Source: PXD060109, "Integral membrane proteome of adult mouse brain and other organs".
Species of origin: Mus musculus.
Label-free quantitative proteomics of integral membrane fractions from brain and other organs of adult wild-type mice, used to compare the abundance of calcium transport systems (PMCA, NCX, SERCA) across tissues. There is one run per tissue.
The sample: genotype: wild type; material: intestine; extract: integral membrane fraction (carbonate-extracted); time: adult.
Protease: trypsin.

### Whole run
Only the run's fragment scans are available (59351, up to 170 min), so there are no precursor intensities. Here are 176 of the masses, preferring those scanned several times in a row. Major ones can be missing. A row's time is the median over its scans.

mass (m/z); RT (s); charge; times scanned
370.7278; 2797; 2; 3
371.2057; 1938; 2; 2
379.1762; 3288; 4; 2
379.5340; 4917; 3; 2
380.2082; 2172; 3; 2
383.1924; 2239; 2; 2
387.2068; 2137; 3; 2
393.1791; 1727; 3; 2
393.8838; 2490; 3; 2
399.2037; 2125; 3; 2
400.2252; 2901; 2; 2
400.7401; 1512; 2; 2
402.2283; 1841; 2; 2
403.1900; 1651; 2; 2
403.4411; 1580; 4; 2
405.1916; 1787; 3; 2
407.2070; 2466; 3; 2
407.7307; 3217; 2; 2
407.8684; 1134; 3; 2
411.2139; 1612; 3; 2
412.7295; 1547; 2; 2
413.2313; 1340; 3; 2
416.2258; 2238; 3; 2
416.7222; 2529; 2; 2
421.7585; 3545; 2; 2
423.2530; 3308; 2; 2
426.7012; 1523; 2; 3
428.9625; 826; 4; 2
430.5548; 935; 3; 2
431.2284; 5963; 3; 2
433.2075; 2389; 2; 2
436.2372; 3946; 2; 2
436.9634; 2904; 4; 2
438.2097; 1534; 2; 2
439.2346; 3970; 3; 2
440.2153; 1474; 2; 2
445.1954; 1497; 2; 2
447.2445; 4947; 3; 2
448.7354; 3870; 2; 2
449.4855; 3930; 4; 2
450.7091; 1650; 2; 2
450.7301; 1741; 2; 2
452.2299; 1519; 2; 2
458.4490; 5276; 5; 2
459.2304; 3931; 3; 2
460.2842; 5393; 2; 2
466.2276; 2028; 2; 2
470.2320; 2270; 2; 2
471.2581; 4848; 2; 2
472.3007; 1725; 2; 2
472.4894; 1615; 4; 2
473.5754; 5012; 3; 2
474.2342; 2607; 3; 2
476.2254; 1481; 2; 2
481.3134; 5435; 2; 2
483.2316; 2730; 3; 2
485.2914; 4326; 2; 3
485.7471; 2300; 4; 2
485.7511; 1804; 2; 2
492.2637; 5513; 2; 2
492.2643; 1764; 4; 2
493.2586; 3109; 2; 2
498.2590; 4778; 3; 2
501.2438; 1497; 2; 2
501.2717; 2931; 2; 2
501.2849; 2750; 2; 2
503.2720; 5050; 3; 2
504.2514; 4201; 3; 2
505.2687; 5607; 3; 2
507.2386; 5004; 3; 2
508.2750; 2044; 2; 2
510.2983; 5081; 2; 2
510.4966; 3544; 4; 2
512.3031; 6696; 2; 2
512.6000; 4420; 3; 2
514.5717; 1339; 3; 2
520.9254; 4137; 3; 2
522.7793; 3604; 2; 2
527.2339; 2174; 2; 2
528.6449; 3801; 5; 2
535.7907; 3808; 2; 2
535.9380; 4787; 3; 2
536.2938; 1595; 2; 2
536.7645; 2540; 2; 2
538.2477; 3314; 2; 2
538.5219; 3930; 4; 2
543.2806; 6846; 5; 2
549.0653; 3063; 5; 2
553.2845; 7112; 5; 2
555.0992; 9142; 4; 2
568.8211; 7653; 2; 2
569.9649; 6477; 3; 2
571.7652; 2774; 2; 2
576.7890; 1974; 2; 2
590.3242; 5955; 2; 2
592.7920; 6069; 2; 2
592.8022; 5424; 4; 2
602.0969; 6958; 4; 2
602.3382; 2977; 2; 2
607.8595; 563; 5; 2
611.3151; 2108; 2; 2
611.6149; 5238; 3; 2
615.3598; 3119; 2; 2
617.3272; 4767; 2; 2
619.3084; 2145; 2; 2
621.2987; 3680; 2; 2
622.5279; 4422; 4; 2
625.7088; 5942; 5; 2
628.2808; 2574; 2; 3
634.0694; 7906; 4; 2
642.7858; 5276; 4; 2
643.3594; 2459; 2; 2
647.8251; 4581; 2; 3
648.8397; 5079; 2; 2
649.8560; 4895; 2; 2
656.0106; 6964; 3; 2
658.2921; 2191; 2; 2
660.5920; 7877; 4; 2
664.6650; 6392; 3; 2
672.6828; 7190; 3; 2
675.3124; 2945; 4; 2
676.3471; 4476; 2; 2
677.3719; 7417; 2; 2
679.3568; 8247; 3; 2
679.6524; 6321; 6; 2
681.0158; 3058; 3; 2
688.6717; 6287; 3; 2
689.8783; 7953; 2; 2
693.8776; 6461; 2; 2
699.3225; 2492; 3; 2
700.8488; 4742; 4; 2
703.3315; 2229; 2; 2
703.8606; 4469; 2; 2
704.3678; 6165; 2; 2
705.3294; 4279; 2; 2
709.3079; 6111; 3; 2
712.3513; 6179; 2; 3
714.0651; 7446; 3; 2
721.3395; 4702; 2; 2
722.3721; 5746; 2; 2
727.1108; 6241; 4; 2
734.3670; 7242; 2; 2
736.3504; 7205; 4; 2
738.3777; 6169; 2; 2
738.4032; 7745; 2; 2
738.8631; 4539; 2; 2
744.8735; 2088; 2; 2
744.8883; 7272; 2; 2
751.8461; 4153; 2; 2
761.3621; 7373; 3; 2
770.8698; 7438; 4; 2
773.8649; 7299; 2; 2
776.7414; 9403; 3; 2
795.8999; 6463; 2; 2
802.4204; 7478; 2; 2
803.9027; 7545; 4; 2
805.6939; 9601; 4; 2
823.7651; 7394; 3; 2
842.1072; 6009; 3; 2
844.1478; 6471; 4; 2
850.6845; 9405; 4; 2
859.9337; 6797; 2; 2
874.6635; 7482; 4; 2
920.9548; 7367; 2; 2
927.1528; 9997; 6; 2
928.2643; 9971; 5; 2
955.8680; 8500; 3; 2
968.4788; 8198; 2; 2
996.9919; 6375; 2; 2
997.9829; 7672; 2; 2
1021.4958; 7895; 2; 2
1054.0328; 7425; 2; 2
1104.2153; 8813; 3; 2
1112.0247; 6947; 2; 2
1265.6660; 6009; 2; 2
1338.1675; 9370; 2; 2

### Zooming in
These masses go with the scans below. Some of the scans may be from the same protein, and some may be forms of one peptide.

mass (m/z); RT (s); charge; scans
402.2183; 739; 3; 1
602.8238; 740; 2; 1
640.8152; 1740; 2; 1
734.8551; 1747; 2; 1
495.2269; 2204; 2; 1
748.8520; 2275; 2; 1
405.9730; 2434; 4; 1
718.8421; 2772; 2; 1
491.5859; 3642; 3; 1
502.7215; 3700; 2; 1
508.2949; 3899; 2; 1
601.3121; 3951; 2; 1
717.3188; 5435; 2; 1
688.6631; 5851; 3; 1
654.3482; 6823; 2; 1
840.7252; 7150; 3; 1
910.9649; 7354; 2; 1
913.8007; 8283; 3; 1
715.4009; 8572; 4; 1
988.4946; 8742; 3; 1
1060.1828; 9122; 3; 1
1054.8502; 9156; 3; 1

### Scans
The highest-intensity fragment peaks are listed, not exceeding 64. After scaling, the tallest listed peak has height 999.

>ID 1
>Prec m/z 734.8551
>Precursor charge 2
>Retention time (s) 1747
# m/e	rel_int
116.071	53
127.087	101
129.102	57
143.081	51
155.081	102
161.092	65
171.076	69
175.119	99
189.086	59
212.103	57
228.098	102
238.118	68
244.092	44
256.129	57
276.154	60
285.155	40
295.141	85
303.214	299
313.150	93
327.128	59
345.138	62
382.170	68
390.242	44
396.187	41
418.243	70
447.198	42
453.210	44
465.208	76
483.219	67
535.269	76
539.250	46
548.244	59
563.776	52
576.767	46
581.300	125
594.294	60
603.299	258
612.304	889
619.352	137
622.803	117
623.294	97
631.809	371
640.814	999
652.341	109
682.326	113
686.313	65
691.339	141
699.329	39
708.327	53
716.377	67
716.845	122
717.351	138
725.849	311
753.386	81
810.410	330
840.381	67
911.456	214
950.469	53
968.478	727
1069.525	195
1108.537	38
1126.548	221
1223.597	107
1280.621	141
Explained peaks:
y2: 303.214
y3: 418.243
y4: 581.300
y5: 652.341
y6: 753.386
y7: 810.410
y8: 911.456
y9: 968.478
y10: 1069.525
y10 2+: 535.269
y11: 1126.548
y11 2+: 563.776
y12: 1223.597
y12 2+: 612.304
y13: 1280.621
y13 2+: 640.814
y14 2+: 691.339
b2: 189.086
y1-H2O: 129.102
y9-H2O: 950.469
y11-H2O: 1108.537
y12-H2O 2+: 603.299
y13-H2O 2+: 631.809
y14-H2O 2+: 682.326
b2-H2O: 171.076
b3-H2O: 228.098
b5-H2O: 382.170
b6-H2O: 483.219
a2: 161.092
p-H2O 2+: 725.849
internal-GP-CO: 127.087
internal-GP: 155.081
internal-GPG: 212.103
internal-TGP-H2O: 238.118
internal-TGP: 256.129
internal-TGPG: 313.150
Best match: STGPGTGTGTAYDRK
Confidence in the match: 99%

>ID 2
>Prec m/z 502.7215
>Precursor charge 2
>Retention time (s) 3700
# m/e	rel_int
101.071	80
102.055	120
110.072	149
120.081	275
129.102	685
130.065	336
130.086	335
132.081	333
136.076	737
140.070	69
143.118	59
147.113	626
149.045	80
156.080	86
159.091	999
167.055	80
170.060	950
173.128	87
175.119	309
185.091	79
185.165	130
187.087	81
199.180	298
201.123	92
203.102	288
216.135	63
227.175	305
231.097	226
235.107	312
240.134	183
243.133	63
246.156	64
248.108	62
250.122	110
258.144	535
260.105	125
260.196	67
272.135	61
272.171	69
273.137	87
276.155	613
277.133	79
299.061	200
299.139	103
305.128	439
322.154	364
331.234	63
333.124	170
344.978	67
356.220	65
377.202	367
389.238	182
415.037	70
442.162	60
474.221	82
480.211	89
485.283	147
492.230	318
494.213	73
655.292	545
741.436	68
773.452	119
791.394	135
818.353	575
Explained peaks:
y1: 147.113
y2: 276.155
y3: 377.202
y4: 492.230
y5: 655.292
y6: 818.353
y1-H2O: 129.102
y1-NH3: 130.086
y2-H2O: 258.144
y4-H2O: 474.221
a2: 322.154
internal-TE-CO: 203.102
internal-TE: 231.097
internal-YYD: 442.162
imm E: 102.055
imm Y: 136.076
imm W: 159.091
Best match: WYYDTEK
Confidence in the match: 99%

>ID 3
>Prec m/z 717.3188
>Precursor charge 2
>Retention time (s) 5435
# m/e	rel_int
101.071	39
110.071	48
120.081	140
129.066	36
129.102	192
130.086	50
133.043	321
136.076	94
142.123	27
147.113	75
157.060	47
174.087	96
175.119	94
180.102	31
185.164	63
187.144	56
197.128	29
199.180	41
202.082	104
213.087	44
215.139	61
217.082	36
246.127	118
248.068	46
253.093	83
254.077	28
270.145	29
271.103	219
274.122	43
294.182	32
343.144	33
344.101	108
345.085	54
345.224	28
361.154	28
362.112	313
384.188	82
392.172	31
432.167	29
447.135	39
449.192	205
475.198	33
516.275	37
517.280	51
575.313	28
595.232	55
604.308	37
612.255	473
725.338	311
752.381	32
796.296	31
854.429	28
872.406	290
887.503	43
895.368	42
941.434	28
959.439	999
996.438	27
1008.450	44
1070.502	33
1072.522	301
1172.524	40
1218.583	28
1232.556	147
Explained peaks:
y1: 175.119
y3: 392.172
y4: 449.192
y5: 612.255
y6: 725.338
y7: 872.406
y8: 959.439
y9: 1072.522
y10: 1232.556
b2: 202.082
b3: 362.112
b4: 475.198
y4-NH3: 432.167
y5-NH3: 595.232
y8-H2O: 941.434
b3-H2O: 344.101
b3-NH3: 345.085
a2: 174.087
internal-C(cam)I-CO: 246.127
internal-SC(cam): 248.068
internal-C(cam)I: 274.122
internal-SC(cam)I-H2O: 343.144
internal-SC(cam)I: 361.154
imm F: 120.081
imm C(cam): 133.043
imm Y: 136.076
Best match: NSC(cam)ISFIYGGC(cam)R
Confidence in the match: 99%

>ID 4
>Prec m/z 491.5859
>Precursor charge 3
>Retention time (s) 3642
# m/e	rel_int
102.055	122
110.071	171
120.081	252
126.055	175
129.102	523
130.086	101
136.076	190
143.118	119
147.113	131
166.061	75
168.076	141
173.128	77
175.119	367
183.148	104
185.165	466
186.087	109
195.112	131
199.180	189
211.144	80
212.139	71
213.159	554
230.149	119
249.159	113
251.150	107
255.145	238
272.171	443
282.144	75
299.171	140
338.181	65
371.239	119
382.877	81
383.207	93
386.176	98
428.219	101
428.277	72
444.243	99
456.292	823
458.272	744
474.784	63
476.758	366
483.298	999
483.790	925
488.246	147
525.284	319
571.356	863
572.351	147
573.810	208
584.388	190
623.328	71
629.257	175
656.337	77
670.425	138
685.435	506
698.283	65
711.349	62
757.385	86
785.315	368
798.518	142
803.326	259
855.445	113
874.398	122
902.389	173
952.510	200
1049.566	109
Explained peaks:
y1: 175.119
y2: 272.171
y3: 371.239
y4: 458.272
y5: 571.356
y6: 670.425
b3: 386.176
b6: 629.257
b8: 803.326
b9: 902.389
y2-NH3: 255.145
b7-H2O: 698.283
b8-H2O: 785.315
a9: 874.398
Best match: NRN(deam)GADSSVLSVPR
Confidence in the match: 65%
Lower-ranked matches: N(deam)RNGADSSVLSVPR [30%]

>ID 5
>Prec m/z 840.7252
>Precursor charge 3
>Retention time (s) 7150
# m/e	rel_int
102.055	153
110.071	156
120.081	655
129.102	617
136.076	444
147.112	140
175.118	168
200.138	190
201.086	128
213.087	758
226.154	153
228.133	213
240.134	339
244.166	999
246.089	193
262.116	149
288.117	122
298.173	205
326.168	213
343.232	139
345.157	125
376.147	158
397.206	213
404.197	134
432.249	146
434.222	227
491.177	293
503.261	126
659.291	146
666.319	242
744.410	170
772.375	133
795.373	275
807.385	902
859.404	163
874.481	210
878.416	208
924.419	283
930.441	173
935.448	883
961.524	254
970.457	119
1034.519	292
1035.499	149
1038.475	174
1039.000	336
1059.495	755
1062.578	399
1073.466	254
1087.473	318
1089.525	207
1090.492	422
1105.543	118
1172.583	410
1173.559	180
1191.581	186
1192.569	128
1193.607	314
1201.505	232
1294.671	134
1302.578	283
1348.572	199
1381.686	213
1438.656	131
Explained peaks:
y1: 147.112
y2: 244.166
y3: 343.232
y4: 503.261
y5: 666.319
y6: 795.373
y7: 924.419
y8: 1087.473
y9: 1201.505
y10: 1348.572
b6: 659.291
b7: 772.375
b8: 859.404
b9: 930.441
b10: 1059.495
b11: 1172.583
y1-H2O: 129.102
y2-H2O: 226.154
b2-NH3: 240.134
b2-H2O 2+: 120.081
internal-SAE: 288.117
imm E: 102.055
imm Y: 136.076
Best match: KQSAEDLSAEIFNYEEYC(cam)VPK
Confidence in the match: 99%
Another precursor seems to contribute: VSISTMTSTDLLSAVR/2 at m/z 840.95, with y1 175.118, b8 807.385, y9 961.524, y10 1062.578, y11 1193.607, y13 1381.686

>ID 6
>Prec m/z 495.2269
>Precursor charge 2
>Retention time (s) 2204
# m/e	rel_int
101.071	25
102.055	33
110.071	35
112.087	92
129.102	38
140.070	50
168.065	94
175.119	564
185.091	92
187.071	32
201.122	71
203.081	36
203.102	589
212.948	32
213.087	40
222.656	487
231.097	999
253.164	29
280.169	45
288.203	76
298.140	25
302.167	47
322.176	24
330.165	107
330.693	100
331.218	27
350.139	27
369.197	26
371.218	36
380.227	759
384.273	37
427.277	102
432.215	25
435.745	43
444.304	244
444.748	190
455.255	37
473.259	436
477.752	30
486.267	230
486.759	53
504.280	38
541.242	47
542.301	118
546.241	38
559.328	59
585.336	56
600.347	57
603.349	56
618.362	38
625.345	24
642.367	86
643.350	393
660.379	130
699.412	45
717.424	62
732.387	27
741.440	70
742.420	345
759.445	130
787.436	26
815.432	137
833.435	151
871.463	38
Explained peaks:
y1: 175.119
y4: 546.241
b2: 231.097
b2-H2O: 213.087
a2: 203.102
imm E: 102.055
imm H: 110.071
imm R-NH3: 112.087
Best match: TENVM(ox)HSR
Confidence in the match: 85%
Another precursor seems to contribute: TEVTDLRR/2 at m/z 495.27, with b3 330.165, y2 331.218, y3 444.304, y4 559.328, y5 660.379, y6 759.445, b7 815.432

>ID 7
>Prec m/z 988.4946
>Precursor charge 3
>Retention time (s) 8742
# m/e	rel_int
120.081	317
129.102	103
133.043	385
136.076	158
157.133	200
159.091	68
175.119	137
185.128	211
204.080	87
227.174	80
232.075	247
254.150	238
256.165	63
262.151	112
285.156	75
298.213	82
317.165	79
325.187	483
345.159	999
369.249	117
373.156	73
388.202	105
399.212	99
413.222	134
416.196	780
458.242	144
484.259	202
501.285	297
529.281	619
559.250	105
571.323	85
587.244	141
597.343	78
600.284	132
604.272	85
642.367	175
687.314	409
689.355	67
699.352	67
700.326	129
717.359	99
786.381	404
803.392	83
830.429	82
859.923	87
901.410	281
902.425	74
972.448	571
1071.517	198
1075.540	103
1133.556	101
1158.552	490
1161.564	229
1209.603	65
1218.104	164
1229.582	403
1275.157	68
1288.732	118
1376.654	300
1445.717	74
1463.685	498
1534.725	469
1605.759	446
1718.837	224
Explained peaks:
y1: 175.119
y2: 262.151
y3: 399.212
y5: 600.284
y6: 687.314
y7: 786.381
y8: 901.410
y9: 972.448
y10: 1071.517
y11: 1158.552
y12: 1229.582
y13: 1376.654
y14: 1463.685
y15: 1534.725
y16: 1605.759
y16 2+: 803.392
y17: 1718.837
y17 2+: 859.923
y23 2+: 1161.564
y24 2+: 1218.104
b2: 185.128
b3: 345.159
b4: 416.196
b5: 529.281
b6: 642.367
a2: 157.133
a3: 317.165
a4: 388.202
a5: 501.285
internal-C(cam)A-CO: 204.080
internal-LL: 227.174
internal-C(cam)A: 232.075
internal-LAA: 256.165
internal-NGL: 285.156
internal-ALL: 298.213
internal-LLAA: 369.249
internal-LC(cam)AL: 458.242
imm F: 120.081
imm C(cam): 133.043
Best match: ALC(cam)ALLGDFNGLLAASFASVADVSSNHSR
Confidence in the match: 99%

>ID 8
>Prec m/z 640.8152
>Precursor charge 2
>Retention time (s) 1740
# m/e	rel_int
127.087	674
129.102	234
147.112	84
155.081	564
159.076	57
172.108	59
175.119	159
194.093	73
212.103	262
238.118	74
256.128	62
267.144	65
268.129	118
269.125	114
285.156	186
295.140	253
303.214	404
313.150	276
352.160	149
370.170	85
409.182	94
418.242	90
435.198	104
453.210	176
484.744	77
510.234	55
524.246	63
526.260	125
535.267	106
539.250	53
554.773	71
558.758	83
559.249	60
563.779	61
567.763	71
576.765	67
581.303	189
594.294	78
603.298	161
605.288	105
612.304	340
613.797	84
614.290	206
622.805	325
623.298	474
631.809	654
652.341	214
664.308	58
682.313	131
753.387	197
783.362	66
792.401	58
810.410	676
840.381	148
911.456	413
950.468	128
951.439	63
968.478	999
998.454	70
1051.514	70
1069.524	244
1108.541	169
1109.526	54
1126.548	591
Against scan 1, the neutral mass is about 188.08 Da lighter. Shared peaks include that scan's y7, y8, y9, y10, y10 2+, y11, y11 2+ and y12 2+.
Explained peaks:
y1: 147.112
y2: 303.214
y3: 418.242
y4: 581.303
y5: 652.341
y6: 753.387
y7: 810.410
y8: 911.456
y9: 968.478
y9 2+: 484.744
y10: 1069.524
y10 2+: 535.267
y11: 1126.548
y11 2+: 563.779
y12 2+: 612.304
b2: 155.081
b3: 212.103
b4: 313.150
b5: 370.170
b12 2+: 567.763
y1-H2O: 129.102
y7-H2O: 792.401
y9-H2O: 950.468
y10-H2O: 1051.514
y10-H2O 2+: 526.260
y11-H2O: 1108.541
y11-NH3: 1109.526
y11-H2O 2+: 554.773
y12-H2O 2+: 603.298
b3-H2O: 194.093
b4-H2O: 295.140
b5-H2O: 352.160
b6-H2O: 453.210
b7-H2O: 510.234
b9-H2O: 682.313
b12-H2O 2+: 558.758
b12-NH3 2+: 559.249
a2: 127.087
a4: 285.156
p-H2O 2+: 631.809
internal-GT: 159.076
internal-PGT-H2O: 238.118
internal-PGT: 256.128
internal-YDR: 435.198
Best match: GPGTGTGTAYDRK
Confidence in the match: 99%

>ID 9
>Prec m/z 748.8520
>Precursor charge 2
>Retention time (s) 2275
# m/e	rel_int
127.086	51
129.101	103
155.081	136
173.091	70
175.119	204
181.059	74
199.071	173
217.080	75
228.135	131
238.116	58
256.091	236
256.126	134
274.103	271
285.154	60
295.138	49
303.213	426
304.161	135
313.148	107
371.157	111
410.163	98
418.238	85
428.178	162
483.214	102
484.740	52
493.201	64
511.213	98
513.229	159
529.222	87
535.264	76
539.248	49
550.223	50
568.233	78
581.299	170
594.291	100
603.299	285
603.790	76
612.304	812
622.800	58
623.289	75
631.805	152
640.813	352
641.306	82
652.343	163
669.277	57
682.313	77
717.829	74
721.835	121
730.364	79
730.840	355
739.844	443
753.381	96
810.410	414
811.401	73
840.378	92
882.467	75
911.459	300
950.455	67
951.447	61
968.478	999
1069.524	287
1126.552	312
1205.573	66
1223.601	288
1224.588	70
Compared with scan 1, this peptide measures about 27.99 Da heavier. The peaks in common include that scan's y8, y9, y10, y10 2+, y11, y12, y12 2+ and y13 2+. Shifted by that mass: scan 1's b2 to 217.080.
Explained peaks:
y2: 303.213
y3: 418.238
y4: 581.299
y5: 652.343
y6: 753.381
y7: 810.410
y8: 911.459
y9: 968.478
y9 2+: 484.740
y10: 1069.524
y10 2+: 535.264
y11: 1126.552
y12: 1223.601
y12 2+: 612.304
y13 2+: 640.813
b2: 217.080
b3: 274.103
b4: 371.157
b5: 428.178
b6: 529.222
y1-H2O: 129.101
y9-H2O: 950.455
y9-NH3: 951.447
y12-H2O: 1205.573
y12-H2O 2+: 603.299
y12-NH3 2+: 603.790
y13-H2O 2+: 631.805
b2-H2O: 199.071
b3-H2O: 256.091
b5-H2O: 410.163
b6-H2O: 511.213
b7-H2O: 568.233
b8-H2O: 669.277
p-H2O 2+: 739.844
internal-GP-CO: 127.086
internal-GP: 155.081
internal-TA: 173.091
internal-TGP-H2O: 238.116
internal-TGP: 256.126
internal-TGPG: 313.148
Best match: (fo)-STGPGTGTGTAYDRK
Confidence in the match: 55%
Lower-ranked matches: S(fo)TGPGTGTGTAYDRK [20%]; ST(fo)GPGTGTGTAYDRK [10%]

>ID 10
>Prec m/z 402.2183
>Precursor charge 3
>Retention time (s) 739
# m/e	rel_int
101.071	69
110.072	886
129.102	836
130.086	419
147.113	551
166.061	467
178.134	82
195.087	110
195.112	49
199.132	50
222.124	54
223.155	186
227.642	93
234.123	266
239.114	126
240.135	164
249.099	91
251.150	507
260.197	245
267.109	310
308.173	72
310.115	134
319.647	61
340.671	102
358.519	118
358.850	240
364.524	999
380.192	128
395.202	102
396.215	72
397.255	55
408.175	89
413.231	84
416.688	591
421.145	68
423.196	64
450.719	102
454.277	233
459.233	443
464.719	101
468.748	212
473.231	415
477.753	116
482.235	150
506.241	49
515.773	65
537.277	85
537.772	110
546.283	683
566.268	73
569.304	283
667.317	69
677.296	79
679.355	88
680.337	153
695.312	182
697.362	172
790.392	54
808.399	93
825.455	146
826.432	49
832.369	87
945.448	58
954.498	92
Explained peaks:
y1: 147.113
y2: 260.197
y3: 397.255
y3 2+: 199.132
y4: 454.277
y4 2+: 227.642
y5: 569.304
y6: 697.362
y7: 825.455
y7 2+: 413.231
y8: 954.498
y8 2+: 477.753
y9 2+: 546.283
y9 3+: 364.524
b2: 251.150
b3: 380.192
b7: 808.399
b8: 945.448
b8 2+: 473.231
y1-H2O: 129.102
y1-NH3: 130.086
y6-H2O: 679.355
y6-NH3: 680.337
y6-NH3 2+: 340.671
y8-H2O 2+: 468.748
y9-H2O 2+: 537.277
y9-NH3 2+: 537.772
b8-NH3 2+: 464.719
a2: 223.155
p-H2O 3+: 396.215
internal-GH: 195.087
internal-HE-CO: 239.114
internal-HE-H2O: 249.099
internal-HE: 267.109
internal-GHI: 308.173
internal-DGH: 310.115
internal-HEK: 395.202
internal-DGHI: 423.196
imm Q: 101.071
imm H: 110.072
Best match: IHEKQDGHIK
Confidence in the match: 99%

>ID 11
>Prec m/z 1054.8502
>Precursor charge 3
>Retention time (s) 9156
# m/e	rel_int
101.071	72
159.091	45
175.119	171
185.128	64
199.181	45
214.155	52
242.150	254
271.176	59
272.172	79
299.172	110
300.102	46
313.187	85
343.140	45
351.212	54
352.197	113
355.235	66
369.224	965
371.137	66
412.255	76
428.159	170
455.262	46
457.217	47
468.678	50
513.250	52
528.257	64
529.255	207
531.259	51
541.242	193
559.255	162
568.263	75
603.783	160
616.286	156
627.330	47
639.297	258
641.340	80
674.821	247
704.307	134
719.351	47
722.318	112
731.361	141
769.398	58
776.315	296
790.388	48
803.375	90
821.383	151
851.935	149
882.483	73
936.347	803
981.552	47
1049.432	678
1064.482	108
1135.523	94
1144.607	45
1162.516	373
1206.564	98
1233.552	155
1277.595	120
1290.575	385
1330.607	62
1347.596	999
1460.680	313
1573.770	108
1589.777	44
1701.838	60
Explained peaks:
y1: 175.119
y2: 272.172
y3: 369.224
y4: 529.255
y5: 616.286
y6: 776.315
y7: 936.347
y7 2+: 468.678
y8: 1049.432
y9: 1162.516
y10: 1233.552
y11: 1290.575
y12: 1347.596
y13: 1460.680
y14: 1573.770
b6: 559.255
b7: 722.318
b8: 821.383
b10: 1064.482
b11: 1135.523
b12: 1206.564
b13: 1277.595
b16: 1589.777
y3-H2O: 351.212
y3-NH3: 352.197
b3-H2O: 300.102
b4-H2O: 371.137
b5-H2O: 428.159
b6-H2O: 541.242
b7-H2O: 704.307
b8-H2O: 803.375
a6: 531.259
internal-AL: 185.128
internal-LQ-CO: 214.155
internal-LQ: 242.150
internal-GAGL: 299.172
internal-ALQ: 313.187
internal-LQL: 355.235
internal-QLLG: 412.255
imm Q: 101.071
imm W: 159.091
Best match: EMGAGLYVGWAAAALQLLGGALLC(cam)C(cam)SC(cam)PPR
Confidence in the match: 99%

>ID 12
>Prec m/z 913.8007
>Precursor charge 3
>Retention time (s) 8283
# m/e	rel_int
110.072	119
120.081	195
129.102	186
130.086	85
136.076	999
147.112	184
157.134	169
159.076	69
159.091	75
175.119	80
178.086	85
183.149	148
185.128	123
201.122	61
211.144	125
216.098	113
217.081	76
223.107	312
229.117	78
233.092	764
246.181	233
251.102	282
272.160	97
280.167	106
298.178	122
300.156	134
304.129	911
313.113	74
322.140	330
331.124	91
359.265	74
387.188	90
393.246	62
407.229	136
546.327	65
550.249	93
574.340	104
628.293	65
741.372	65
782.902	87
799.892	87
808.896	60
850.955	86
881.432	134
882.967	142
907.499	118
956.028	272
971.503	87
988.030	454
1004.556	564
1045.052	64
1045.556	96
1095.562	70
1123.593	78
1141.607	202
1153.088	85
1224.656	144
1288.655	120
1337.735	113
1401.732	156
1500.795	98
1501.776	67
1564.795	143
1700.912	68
Explained peaks:
y1: 147.112
y2: 246.181
y3: 359.265
y7: 907.499
y8: 1004.556
y9: 1141.607
y10: 1288.655
y11: 1401.732
y12: 1564.795
y12 2+: 782.902
y14 2+: 882.967
y16 2+: 988.030
y17 2+: 1045.052
y19 2+: 1153.088
b2: 251.102
b3: 322.140
b5: 550.249
y1-H2O: 129.102
y1-NH3: 130.086
y9-H2O: 1123.593
y10-CH4SO: 1224.656
y11-CH4SO: 1337.735
y12-CH4SO: 1500.795
y14-CH4SO: 1700.912
y14-CH4SO 2+: 850.955
y16-CH4SO 2+: 956.028
b2-H2O: 233.092
b3-H2O: 304.129
a2: 223.107
internal-AL-CO: 157.134
internal-SA: 159.076
internal-PL-CO: 183.149
internal-AL: 185.128
internal-LS: 201.122
internal-PL: 211.144
internal-TN: 216.098
internal-DT: 217.081
internal-LD: 229.117
internal-SAL: 272.160
internal-PLS-H2O: 280.167
internal-PLS: 298.178
internal-ALD: 300.156
internal-DTN-H2O: 313.113
internal-DTN: 331.124
internal-SALD: 387.188
imm H: 110.072
imm F: 120.081
imm Y: 136.076
imm W: 159.091
y17 2+ isotope: 1045.556
Best match: YSALDTNPLSLYIM(ox)HPFWNTIVK
Confidence in the match: 99%

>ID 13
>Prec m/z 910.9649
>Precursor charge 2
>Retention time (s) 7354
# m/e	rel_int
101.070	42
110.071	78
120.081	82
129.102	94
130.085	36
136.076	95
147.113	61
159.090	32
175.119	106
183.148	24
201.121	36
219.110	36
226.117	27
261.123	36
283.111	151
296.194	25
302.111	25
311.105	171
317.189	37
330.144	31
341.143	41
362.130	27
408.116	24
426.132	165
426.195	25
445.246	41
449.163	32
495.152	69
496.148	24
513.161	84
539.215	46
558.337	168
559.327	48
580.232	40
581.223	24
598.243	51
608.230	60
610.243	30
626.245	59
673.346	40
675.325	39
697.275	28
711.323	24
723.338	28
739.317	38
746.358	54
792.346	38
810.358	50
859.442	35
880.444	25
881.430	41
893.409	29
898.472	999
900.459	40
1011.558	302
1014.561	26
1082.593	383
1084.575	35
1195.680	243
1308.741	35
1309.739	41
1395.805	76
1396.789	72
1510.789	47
Explained peaks:
y1: 175.119
y3: 317.189
y4: 445.246
y5: 558.337
y8: 898.472
y9: 1011.558
y10: 1082.593
y11: 1195.680
y12: 1308.741
y13: 1395.805
b2: 311.105
b3: 426.132
b4: 513.161
b5: 626.245
b7: 810.358
y8-NH3: 881.430
b3-H2O: 408.116
b4-CH4SO: 449.163
b4-H2O: 495.152
b5-H2O: 608.230
b7-H2O: 792.346
a2: 283.111
internal-SL: 201.121
internal-PQ: 226.117
internal-PQD: 341.143
imm Q: 101.070
imm Y: 136.076
y12 isotope: 1309.739
Best match: M(ox)YDSLLALPQDLQAAR
Confidence in the match: 99%

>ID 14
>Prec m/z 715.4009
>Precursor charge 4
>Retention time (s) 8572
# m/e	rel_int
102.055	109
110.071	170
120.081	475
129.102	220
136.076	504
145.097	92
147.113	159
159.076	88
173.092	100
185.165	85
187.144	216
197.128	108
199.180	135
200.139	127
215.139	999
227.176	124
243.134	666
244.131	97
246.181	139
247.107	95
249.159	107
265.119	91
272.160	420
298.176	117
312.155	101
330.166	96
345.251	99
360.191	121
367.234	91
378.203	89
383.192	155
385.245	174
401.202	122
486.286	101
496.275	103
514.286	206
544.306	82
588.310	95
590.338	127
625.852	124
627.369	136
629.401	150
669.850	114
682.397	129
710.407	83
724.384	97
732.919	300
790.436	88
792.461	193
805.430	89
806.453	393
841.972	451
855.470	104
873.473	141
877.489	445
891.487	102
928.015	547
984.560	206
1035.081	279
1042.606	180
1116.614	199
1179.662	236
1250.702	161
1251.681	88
Explained peaks:
y1: 147.113
y2: 246.181
y3: 345.251
y6: 629.401
y7: 792.461
y9: 1042.606
y10: 1179.662
y10 2+: 590.338
y11: 1250.702
y11 2+: 625.852
y12 2+: 682.397
y13 2+: 732.919
y14 2+: 806.453
y15 2+: 841.972
y16 2+: 877.489
y17 2+: 928.015
y18 2+: 984.560
y19 2+: 1035.081
y20 2+: 1116.614
b2: 243.134
b3: 330.166
b4: 401.202
b5: 514.286
b6: 627.369
b7: 790.436
b8: 891.487
y1-H2O: 129.102
b3-H2O: 312.155
b4-H2O: 383.192
b5-H2O: 496.275
b8-H2O: 873.473
a2: 215.139
internal-TA-CO: 145.097
internal-SA: 159.076
internal-TA: 173.092
internal-LL-CO: 199.180
internal-LL: 227.176
internal-TAA: 244.131
internal-YT-H2O: 247.107
internal-YT: 265.119
internal-SAL: 272.160
internal-LYT-H2O: 360.191
internal-LYT: 378.203
internal-SALL: 385.245
imm E: 102.055
imm H: 110.071
imm F: 120.081
imm Y: 136.076
Best match: LESALLYTLTAAFTLAHIHYGVQVVK
Confidence in the match: 99%

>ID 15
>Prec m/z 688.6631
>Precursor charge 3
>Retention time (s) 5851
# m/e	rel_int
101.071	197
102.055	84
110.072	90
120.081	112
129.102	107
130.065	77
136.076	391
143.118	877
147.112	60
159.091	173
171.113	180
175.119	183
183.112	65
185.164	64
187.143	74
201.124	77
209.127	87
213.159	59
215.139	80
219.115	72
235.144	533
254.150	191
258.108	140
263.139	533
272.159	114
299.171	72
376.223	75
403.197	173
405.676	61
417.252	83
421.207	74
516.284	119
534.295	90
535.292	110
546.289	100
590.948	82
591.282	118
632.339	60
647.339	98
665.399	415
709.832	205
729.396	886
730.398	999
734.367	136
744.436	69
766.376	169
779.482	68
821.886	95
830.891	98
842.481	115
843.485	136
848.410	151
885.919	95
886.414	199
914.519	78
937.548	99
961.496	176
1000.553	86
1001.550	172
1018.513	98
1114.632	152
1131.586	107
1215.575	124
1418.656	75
Explained peaks: none
Best match: not identified
A peptide near this m/z would explain some peaks: YVISAIPPALGM(ox)K/2 at m/z 688.39, with y1 147.112, b2 263.139, b3 376.223, b5 534.295, y5 535.292, y6 632.339, y7 729.396, y8 842.481, y10 1000.553

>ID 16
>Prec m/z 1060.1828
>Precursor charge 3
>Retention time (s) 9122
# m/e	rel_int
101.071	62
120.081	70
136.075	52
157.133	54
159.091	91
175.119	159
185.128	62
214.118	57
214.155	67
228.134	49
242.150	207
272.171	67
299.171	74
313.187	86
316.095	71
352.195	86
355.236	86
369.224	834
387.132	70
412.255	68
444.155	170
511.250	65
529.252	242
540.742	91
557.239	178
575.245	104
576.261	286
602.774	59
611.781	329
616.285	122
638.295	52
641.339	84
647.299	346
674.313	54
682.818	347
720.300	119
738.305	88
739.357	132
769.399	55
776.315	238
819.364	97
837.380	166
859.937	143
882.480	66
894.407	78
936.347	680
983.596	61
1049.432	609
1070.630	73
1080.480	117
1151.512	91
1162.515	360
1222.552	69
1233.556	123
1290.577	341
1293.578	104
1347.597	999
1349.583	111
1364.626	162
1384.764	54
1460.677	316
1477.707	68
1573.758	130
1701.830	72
Relative to scan 11, the neutral mass is about 16.00 Da heavier. The peaks in common include scan 11's y7, y8, y9, y10, y11, y12, y13 and y14. Shifted by that mass: scan 11's b6 to 575.245, b7 to 738.305, b8 to 837.380, b10 to 1080.480, b11 to 1151.512.
Explained peaks:
y1: 175.119
y2: 272.171
y3: 369.224
y4: 529.252
y5: 616.285
y6: 776.315
y7: 936.347
y8: 1049.432
y9: 1162.515
y10: 1233.556
y11: 1290.577
y12: 1347.597
y13: 1460.677
y14: 1573.758
y15: 1701.830
b6: 575.245
b7: 738.305
b8: 837.380
b9: 894.407
b10: 1080.480
b11: 1151.512
b12: 1222.552
b13: 1293.578
b14: 1364.626
b15: 1477.707
y3-NH3: 352.195
b3-H2O: 316.095
b4-H2O: 387.132
b5-H2O: 444.155
b6-CH4SO: 511.250
b6-H2O: 557.239
b7-CH4SO: 674.313
b7-H2O: 720.300
b8-H2O: 819.364
internal-AL-CO: 157.133
internal-AL: 185.128
internal-AAA: 214.118
internal-LQ-CO: 214.155
internal-LGG: 228.134
internal-LQ: 242.150
internal-GAGL: 299.171
internal-ALQ: 313.187
internal-LQL: 355.236
internal-QLLG: 412.255
imm Q: 101.071
imm Y: 136.075
imm W: 159.091
Best match: EM(ox)GAGLYVGWAAAALQLLGGALLC(cam)C(cam)SC(cam)PPR
Confidence in the match: 99%

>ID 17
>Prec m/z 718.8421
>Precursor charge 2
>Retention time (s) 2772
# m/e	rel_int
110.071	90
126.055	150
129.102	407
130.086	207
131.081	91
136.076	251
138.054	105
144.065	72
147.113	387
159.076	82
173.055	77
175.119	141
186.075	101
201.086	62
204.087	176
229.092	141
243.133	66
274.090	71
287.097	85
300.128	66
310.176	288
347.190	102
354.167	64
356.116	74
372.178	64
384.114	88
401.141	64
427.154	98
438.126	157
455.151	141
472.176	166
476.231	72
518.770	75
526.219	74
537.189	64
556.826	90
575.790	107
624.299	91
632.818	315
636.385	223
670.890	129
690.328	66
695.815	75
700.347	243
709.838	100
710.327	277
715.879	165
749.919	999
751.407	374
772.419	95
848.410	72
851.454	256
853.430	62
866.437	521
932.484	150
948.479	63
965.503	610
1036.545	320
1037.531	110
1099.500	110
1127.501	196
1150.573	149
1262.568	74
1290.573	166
Explained peaks:
y1: 147.113
y2: 310.176
y5: 636.385
y6: 751.407
y7: 866.437
y8: 965.503
y9: 1036.545
y9 2+: 518.770
y10: 1150.573
y10 2+: 575.790
y11 2+: 632.818
y12 2+: 690.328
b2: 173.055
b3: 287.097
b4: 401.141
b5: 472.176
b11: 1127.501
b12: 1290.573
y1-H2O: 129.102
y1-NH3: 130.086
y7-H2O: 848.410
y8-NH3: 948.479
y11-NH3 2+: 624.299
b4-NH3: 384.114
b5-NH3: 455.151
a12: 1262.568
p-H2O 2+: 709.838
p-NH3 2+: 710.327
internal-NN: 229.092
internal-NNA: 300.128
imm Y: 136.076
Best match: GDNNAVDDRGLYK
Confidence in the match: 99%

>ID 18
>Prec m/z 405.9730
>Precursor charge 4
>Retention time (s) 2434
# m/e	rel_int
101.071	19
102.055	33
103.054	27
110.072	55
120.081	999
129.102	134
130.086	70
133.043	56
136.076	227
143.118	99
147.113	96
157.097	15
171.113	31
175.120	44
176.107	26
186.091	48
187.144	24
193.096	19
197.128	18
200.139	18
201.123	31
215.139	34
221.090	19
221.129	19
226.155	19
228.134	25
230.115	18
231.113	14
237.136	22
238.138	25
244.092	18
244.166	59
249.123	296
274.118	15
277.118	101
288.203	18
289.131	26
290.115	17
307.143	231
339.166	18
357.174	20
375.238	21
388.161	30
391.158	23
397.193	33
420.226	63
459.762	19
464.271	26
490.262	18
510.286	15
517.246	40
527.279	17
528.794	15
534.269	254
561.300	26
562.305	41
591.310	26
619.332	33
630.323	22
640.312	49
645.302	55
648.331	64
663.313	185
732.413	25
Explained peaks:
y1: 147.113
y2: 244.166
y5: 619.332
y6: 732.413
y8 2+: 459.762
y9 2+: 510.286
b2: 215.139
y1-H2O: 129.102
y1-NH3: 130.086
y2-H2O: 226.155
b2-H2O: 197.128
b11-H2O 2+: 561.300
a2: 187.144
imm Q: 101.071
imm H: 110.072
Best match: ITTQASTSVIHTHPK
Confidence in the match: 90%

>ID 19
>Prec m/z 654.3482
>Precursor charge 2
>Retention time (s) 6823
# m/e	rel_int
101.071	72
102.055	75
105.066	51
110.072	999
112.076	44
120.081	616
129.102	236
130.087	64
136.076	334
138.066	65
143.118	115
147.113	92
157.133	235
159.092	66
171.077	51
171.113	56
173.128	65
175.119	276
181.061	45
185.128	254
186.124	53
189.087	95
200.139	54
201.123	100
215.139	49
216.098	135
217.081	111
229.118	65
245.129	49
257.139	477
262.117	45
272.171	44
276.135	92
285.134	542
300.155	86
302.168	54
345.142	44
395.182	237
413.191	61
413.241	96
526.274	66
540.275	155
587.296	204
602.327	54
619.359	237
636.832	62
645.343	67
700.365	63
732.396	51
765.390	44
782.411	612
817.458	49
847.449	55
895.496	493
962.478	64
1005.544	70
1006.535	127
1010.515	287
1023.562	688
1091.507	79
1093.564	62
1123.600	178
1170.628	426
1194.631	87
Explained peaks:
y1: 175.119
y5: 619.359
y6: 782.411
y7: 895.496
y8: 1023.562
y9: 1170.628
b2: 285.134
b3: 413.191
b4: 526.274
y5-NH3: 602.327
y6-NH3: 765.390
y8-H2O: 1005.544
y8-NH3: 1006.535
b3-H2O: 395.182
a2: 257.139
p-H2O 2+: 645.343
internal-SL-CO: 173.128
internal-SL: 201.123
internal-PF: 245.129
internal-FQ: 276.135
imm Q: 101.071
imm H: 110.072
imm F: 120.081
imm Y: 136.076
Best match: HFQIYPFSLR
Confidence in the match: 99%
Another precursor seems to contribute: LALDIEITTYR/2 at m/z 654.36, with b2 185.128, b4 413.241, y4 540.275, y8 1010.515, y9 1123.600, y10 1194.631

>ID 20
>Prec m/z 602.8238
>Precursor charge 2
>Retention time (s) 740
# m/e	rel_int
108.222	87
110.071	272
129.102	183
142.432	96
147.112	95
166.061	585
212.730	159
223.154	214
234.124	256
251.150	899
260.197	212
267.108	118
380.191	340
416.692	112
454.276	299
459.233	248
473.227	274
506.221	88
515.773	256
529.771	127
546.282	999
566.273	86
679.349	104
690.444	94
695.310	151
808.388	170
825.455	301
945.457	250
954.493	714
Same neutral mass as scan 10, in a different charge state and at about the same time. Shared peaks include scan 10's b8, b8 2+, y1, y2, y4, y7, y8 and y9 2+.
Explained peaks:
y1: 147.112
y2: 260.197
y4: 454.276
y7: 825.455
y8: 954.493
y9 2+: 546.282
b2: 251.150
b3: 380.191
b7: 808.388
b8: 945.457
b8 2+: 473.227
b9 2+: 529.771
y1-H2O: 129.102
y6-H2O: 679.349
a2: 223.154
internal-HE: 267.108
imm H: 110.071
Best match: IHEKQDGHIK
Confidence in the match: 99%

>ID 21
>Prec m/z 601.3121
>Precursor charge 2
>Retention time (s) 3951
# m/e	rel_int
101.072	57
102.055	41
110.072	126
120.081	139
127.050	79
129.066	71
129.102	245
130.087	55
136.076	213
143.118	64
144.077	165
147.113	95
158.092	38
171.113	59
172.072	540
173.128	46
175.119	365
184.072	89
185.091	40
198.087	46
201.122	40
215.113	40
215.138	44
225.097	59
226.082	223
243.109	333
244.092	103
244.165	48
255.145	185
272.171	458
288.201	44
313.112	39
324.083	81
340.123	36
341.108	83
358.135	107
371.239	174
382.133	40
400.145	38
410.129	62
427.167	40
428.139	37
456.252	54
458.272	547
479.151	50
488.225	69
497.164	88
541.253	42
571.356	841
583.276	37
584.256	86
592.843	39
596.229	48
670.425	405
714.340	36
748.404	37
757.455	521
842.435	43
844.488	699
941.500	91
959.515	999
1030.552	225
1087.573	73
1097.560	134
Explained peaks:
y1: 175.119
y2: 272.171
y3: 371.239
y4: 458.272
y5: 571.356
y6: 670.425
y7: 757.455
y8: 844.488
y9: 959.515
y10: 1030.552
y11: 1087.573
b2: 172.072
b3: 243.109
b4: 358.135
y1-NH3: 158.092
y2-NH3: 255.145
y9-H2O: 941.500
b3-H2O: 225.097
b3-NH3: 226.082
b4-H2O: 340.123
b4-NH3: 341.108
b5-NH3: 428.139
a2: 144.077
a3: 215.113
internal-GA-CO: 101.072
internal-GA: 129.066
internal-LS-CO: 173.128
internal-LS: 201.122
internal-GAD: 244.092
Best match: NGADSSVLSVPR
Confidence in the match: 99%

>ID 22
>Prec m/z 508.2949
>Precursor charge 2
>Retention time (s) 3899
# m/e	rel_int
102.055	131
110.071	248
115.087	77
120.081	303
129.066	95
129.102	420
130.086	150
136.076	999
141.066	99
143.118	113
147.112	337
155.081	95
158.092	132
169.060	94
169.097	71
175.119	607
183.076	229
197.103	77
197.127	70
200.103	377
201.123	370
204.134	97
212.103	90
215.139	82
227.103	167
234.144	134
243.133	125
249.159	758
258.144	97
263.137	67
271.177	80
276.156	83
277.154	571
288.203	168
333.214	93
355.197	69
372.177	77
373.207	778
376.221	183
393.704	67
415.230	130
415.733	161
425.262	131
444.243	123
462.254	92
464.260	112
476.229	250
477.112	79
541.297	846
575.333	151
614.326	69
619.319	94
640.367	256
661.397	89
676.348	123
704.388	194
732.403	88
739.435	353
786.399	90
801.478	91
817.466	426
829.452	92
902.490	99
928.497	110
Explained peaks:
y1: 147.112
y2: 276.156
y3: 373.207
y4: 444.243
y5: 541.297
y6: 640.367
y7: 739.435
y8: 902.490
b2: 277.154
b3: 376.221
y1-H2O: 129.102
y1-NH3: 130.086
y2-H2O: 258.144
y3-H2O: 355.197
a2: 249.159
internal-PA: 169.097
internal-VP: 197.127
internal-PE: 227.103
internal-YV: 263.137
imm E: 102.055
imm Y: 136.076
Best match: LYVVPAPEK
Confidence in the match: 99%

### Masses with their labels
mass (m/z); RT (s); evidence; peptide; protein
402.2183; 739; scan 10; IHEKQDGHIK; Sec11a
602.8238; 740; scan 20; IHEKQDGHIK; Sec11a
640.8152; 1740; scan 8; GPGTGTGTAYDRK; Cldn3
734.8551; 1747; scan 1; STGPGTGTGTAYDRK; Cldn3
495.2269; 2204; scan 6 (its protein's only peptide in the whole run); TENVM(ox)HSR; Gprin1 (rests on one peptide)
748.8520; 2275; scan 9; (fo)-STGPGTGTGTAYDRK (site uncertain); Cldn3
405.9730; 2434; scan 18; ITTQASTSVIHTHPK; Tmprss2
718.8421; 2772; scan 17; GDNNAVDDRGLYK; Sec11a
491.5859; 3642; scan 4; NRN(deam)GADSSVLSVPR (site uncertain); Spint2
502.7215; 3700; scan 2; WYYDTEK; Spint2
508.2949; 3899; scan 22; LYVVPAPEK; Slc46a1
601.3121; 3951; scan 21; NGADSSVLSVPR; Spint2
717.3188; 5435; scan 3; NSC(cam)ISFIYGGC(cam)R; Spint2
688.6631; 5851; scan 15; no label; -
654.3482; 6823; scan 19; HFQIYPFSLR; Selenoi
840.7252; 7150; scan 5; KQSAEDLSAEIFNYEEYC(cam)VPK; Spint2
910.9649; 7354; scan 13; M(ox)YDSLLALPQDLQAAR; Cldn3
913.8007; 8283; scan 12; YSALDTNPLSLYIM(ox)HPFWNTIVK; Selenoi
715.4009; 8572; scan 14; LESALLYTLTAAFTLAHIHYGVQVVK; Selenoi
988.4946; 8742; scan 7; ALC(cam)ALLGDFNGLLAASFASVADVSSNHSR; Slc46a1
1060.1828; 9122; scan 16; EM(ox)GAGLYVGWAAAALQLLGGALLC(cam)C(cam)SC(cam)PPR; Cldn3
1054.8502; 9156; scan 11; EMGAGLYVGWAAAALQLLGGALLC(cam)C(cam)SC(cam)PPR; Cldn3

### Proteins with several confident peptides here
- Scans 1, 8, 9, 11, 13 and 16: 4 peptides of Claudin-3 (Cldn3, Q9Z0G9). These scans cover residues 65-80, 158-187 and 202-216 of its 219 residues.
- Scans 2, 3, 4, 5 and 21: 5 peptides of Kunitz-type protease inhibitor 2 (Spint2, Q9WU03). These scans cover residues 102-136 and 149-167 of its 252 residues.
- Scans 7 and 22: 2 peptides of Proton-coupled folate transporter (Slc46a1, Q6PEM8). These scans cover residues 149-177 and 254-262 of its 459 residues.
- Scans 10, 17 and 20: 2 peptides of Signal peptidase complex catalytic subunit SEC11A (Sec11a, Q9R0P6). These scans cover residues 101-110 and 115-127 of its 179 residues.
- Scans 12, 14 and 19: 3 peptides of Ethanolaminephosphotransferase 1 (Selenoi, Q80TA1). These scans cover residues 20-42, 343-368 and 373-382 of its 398 residues.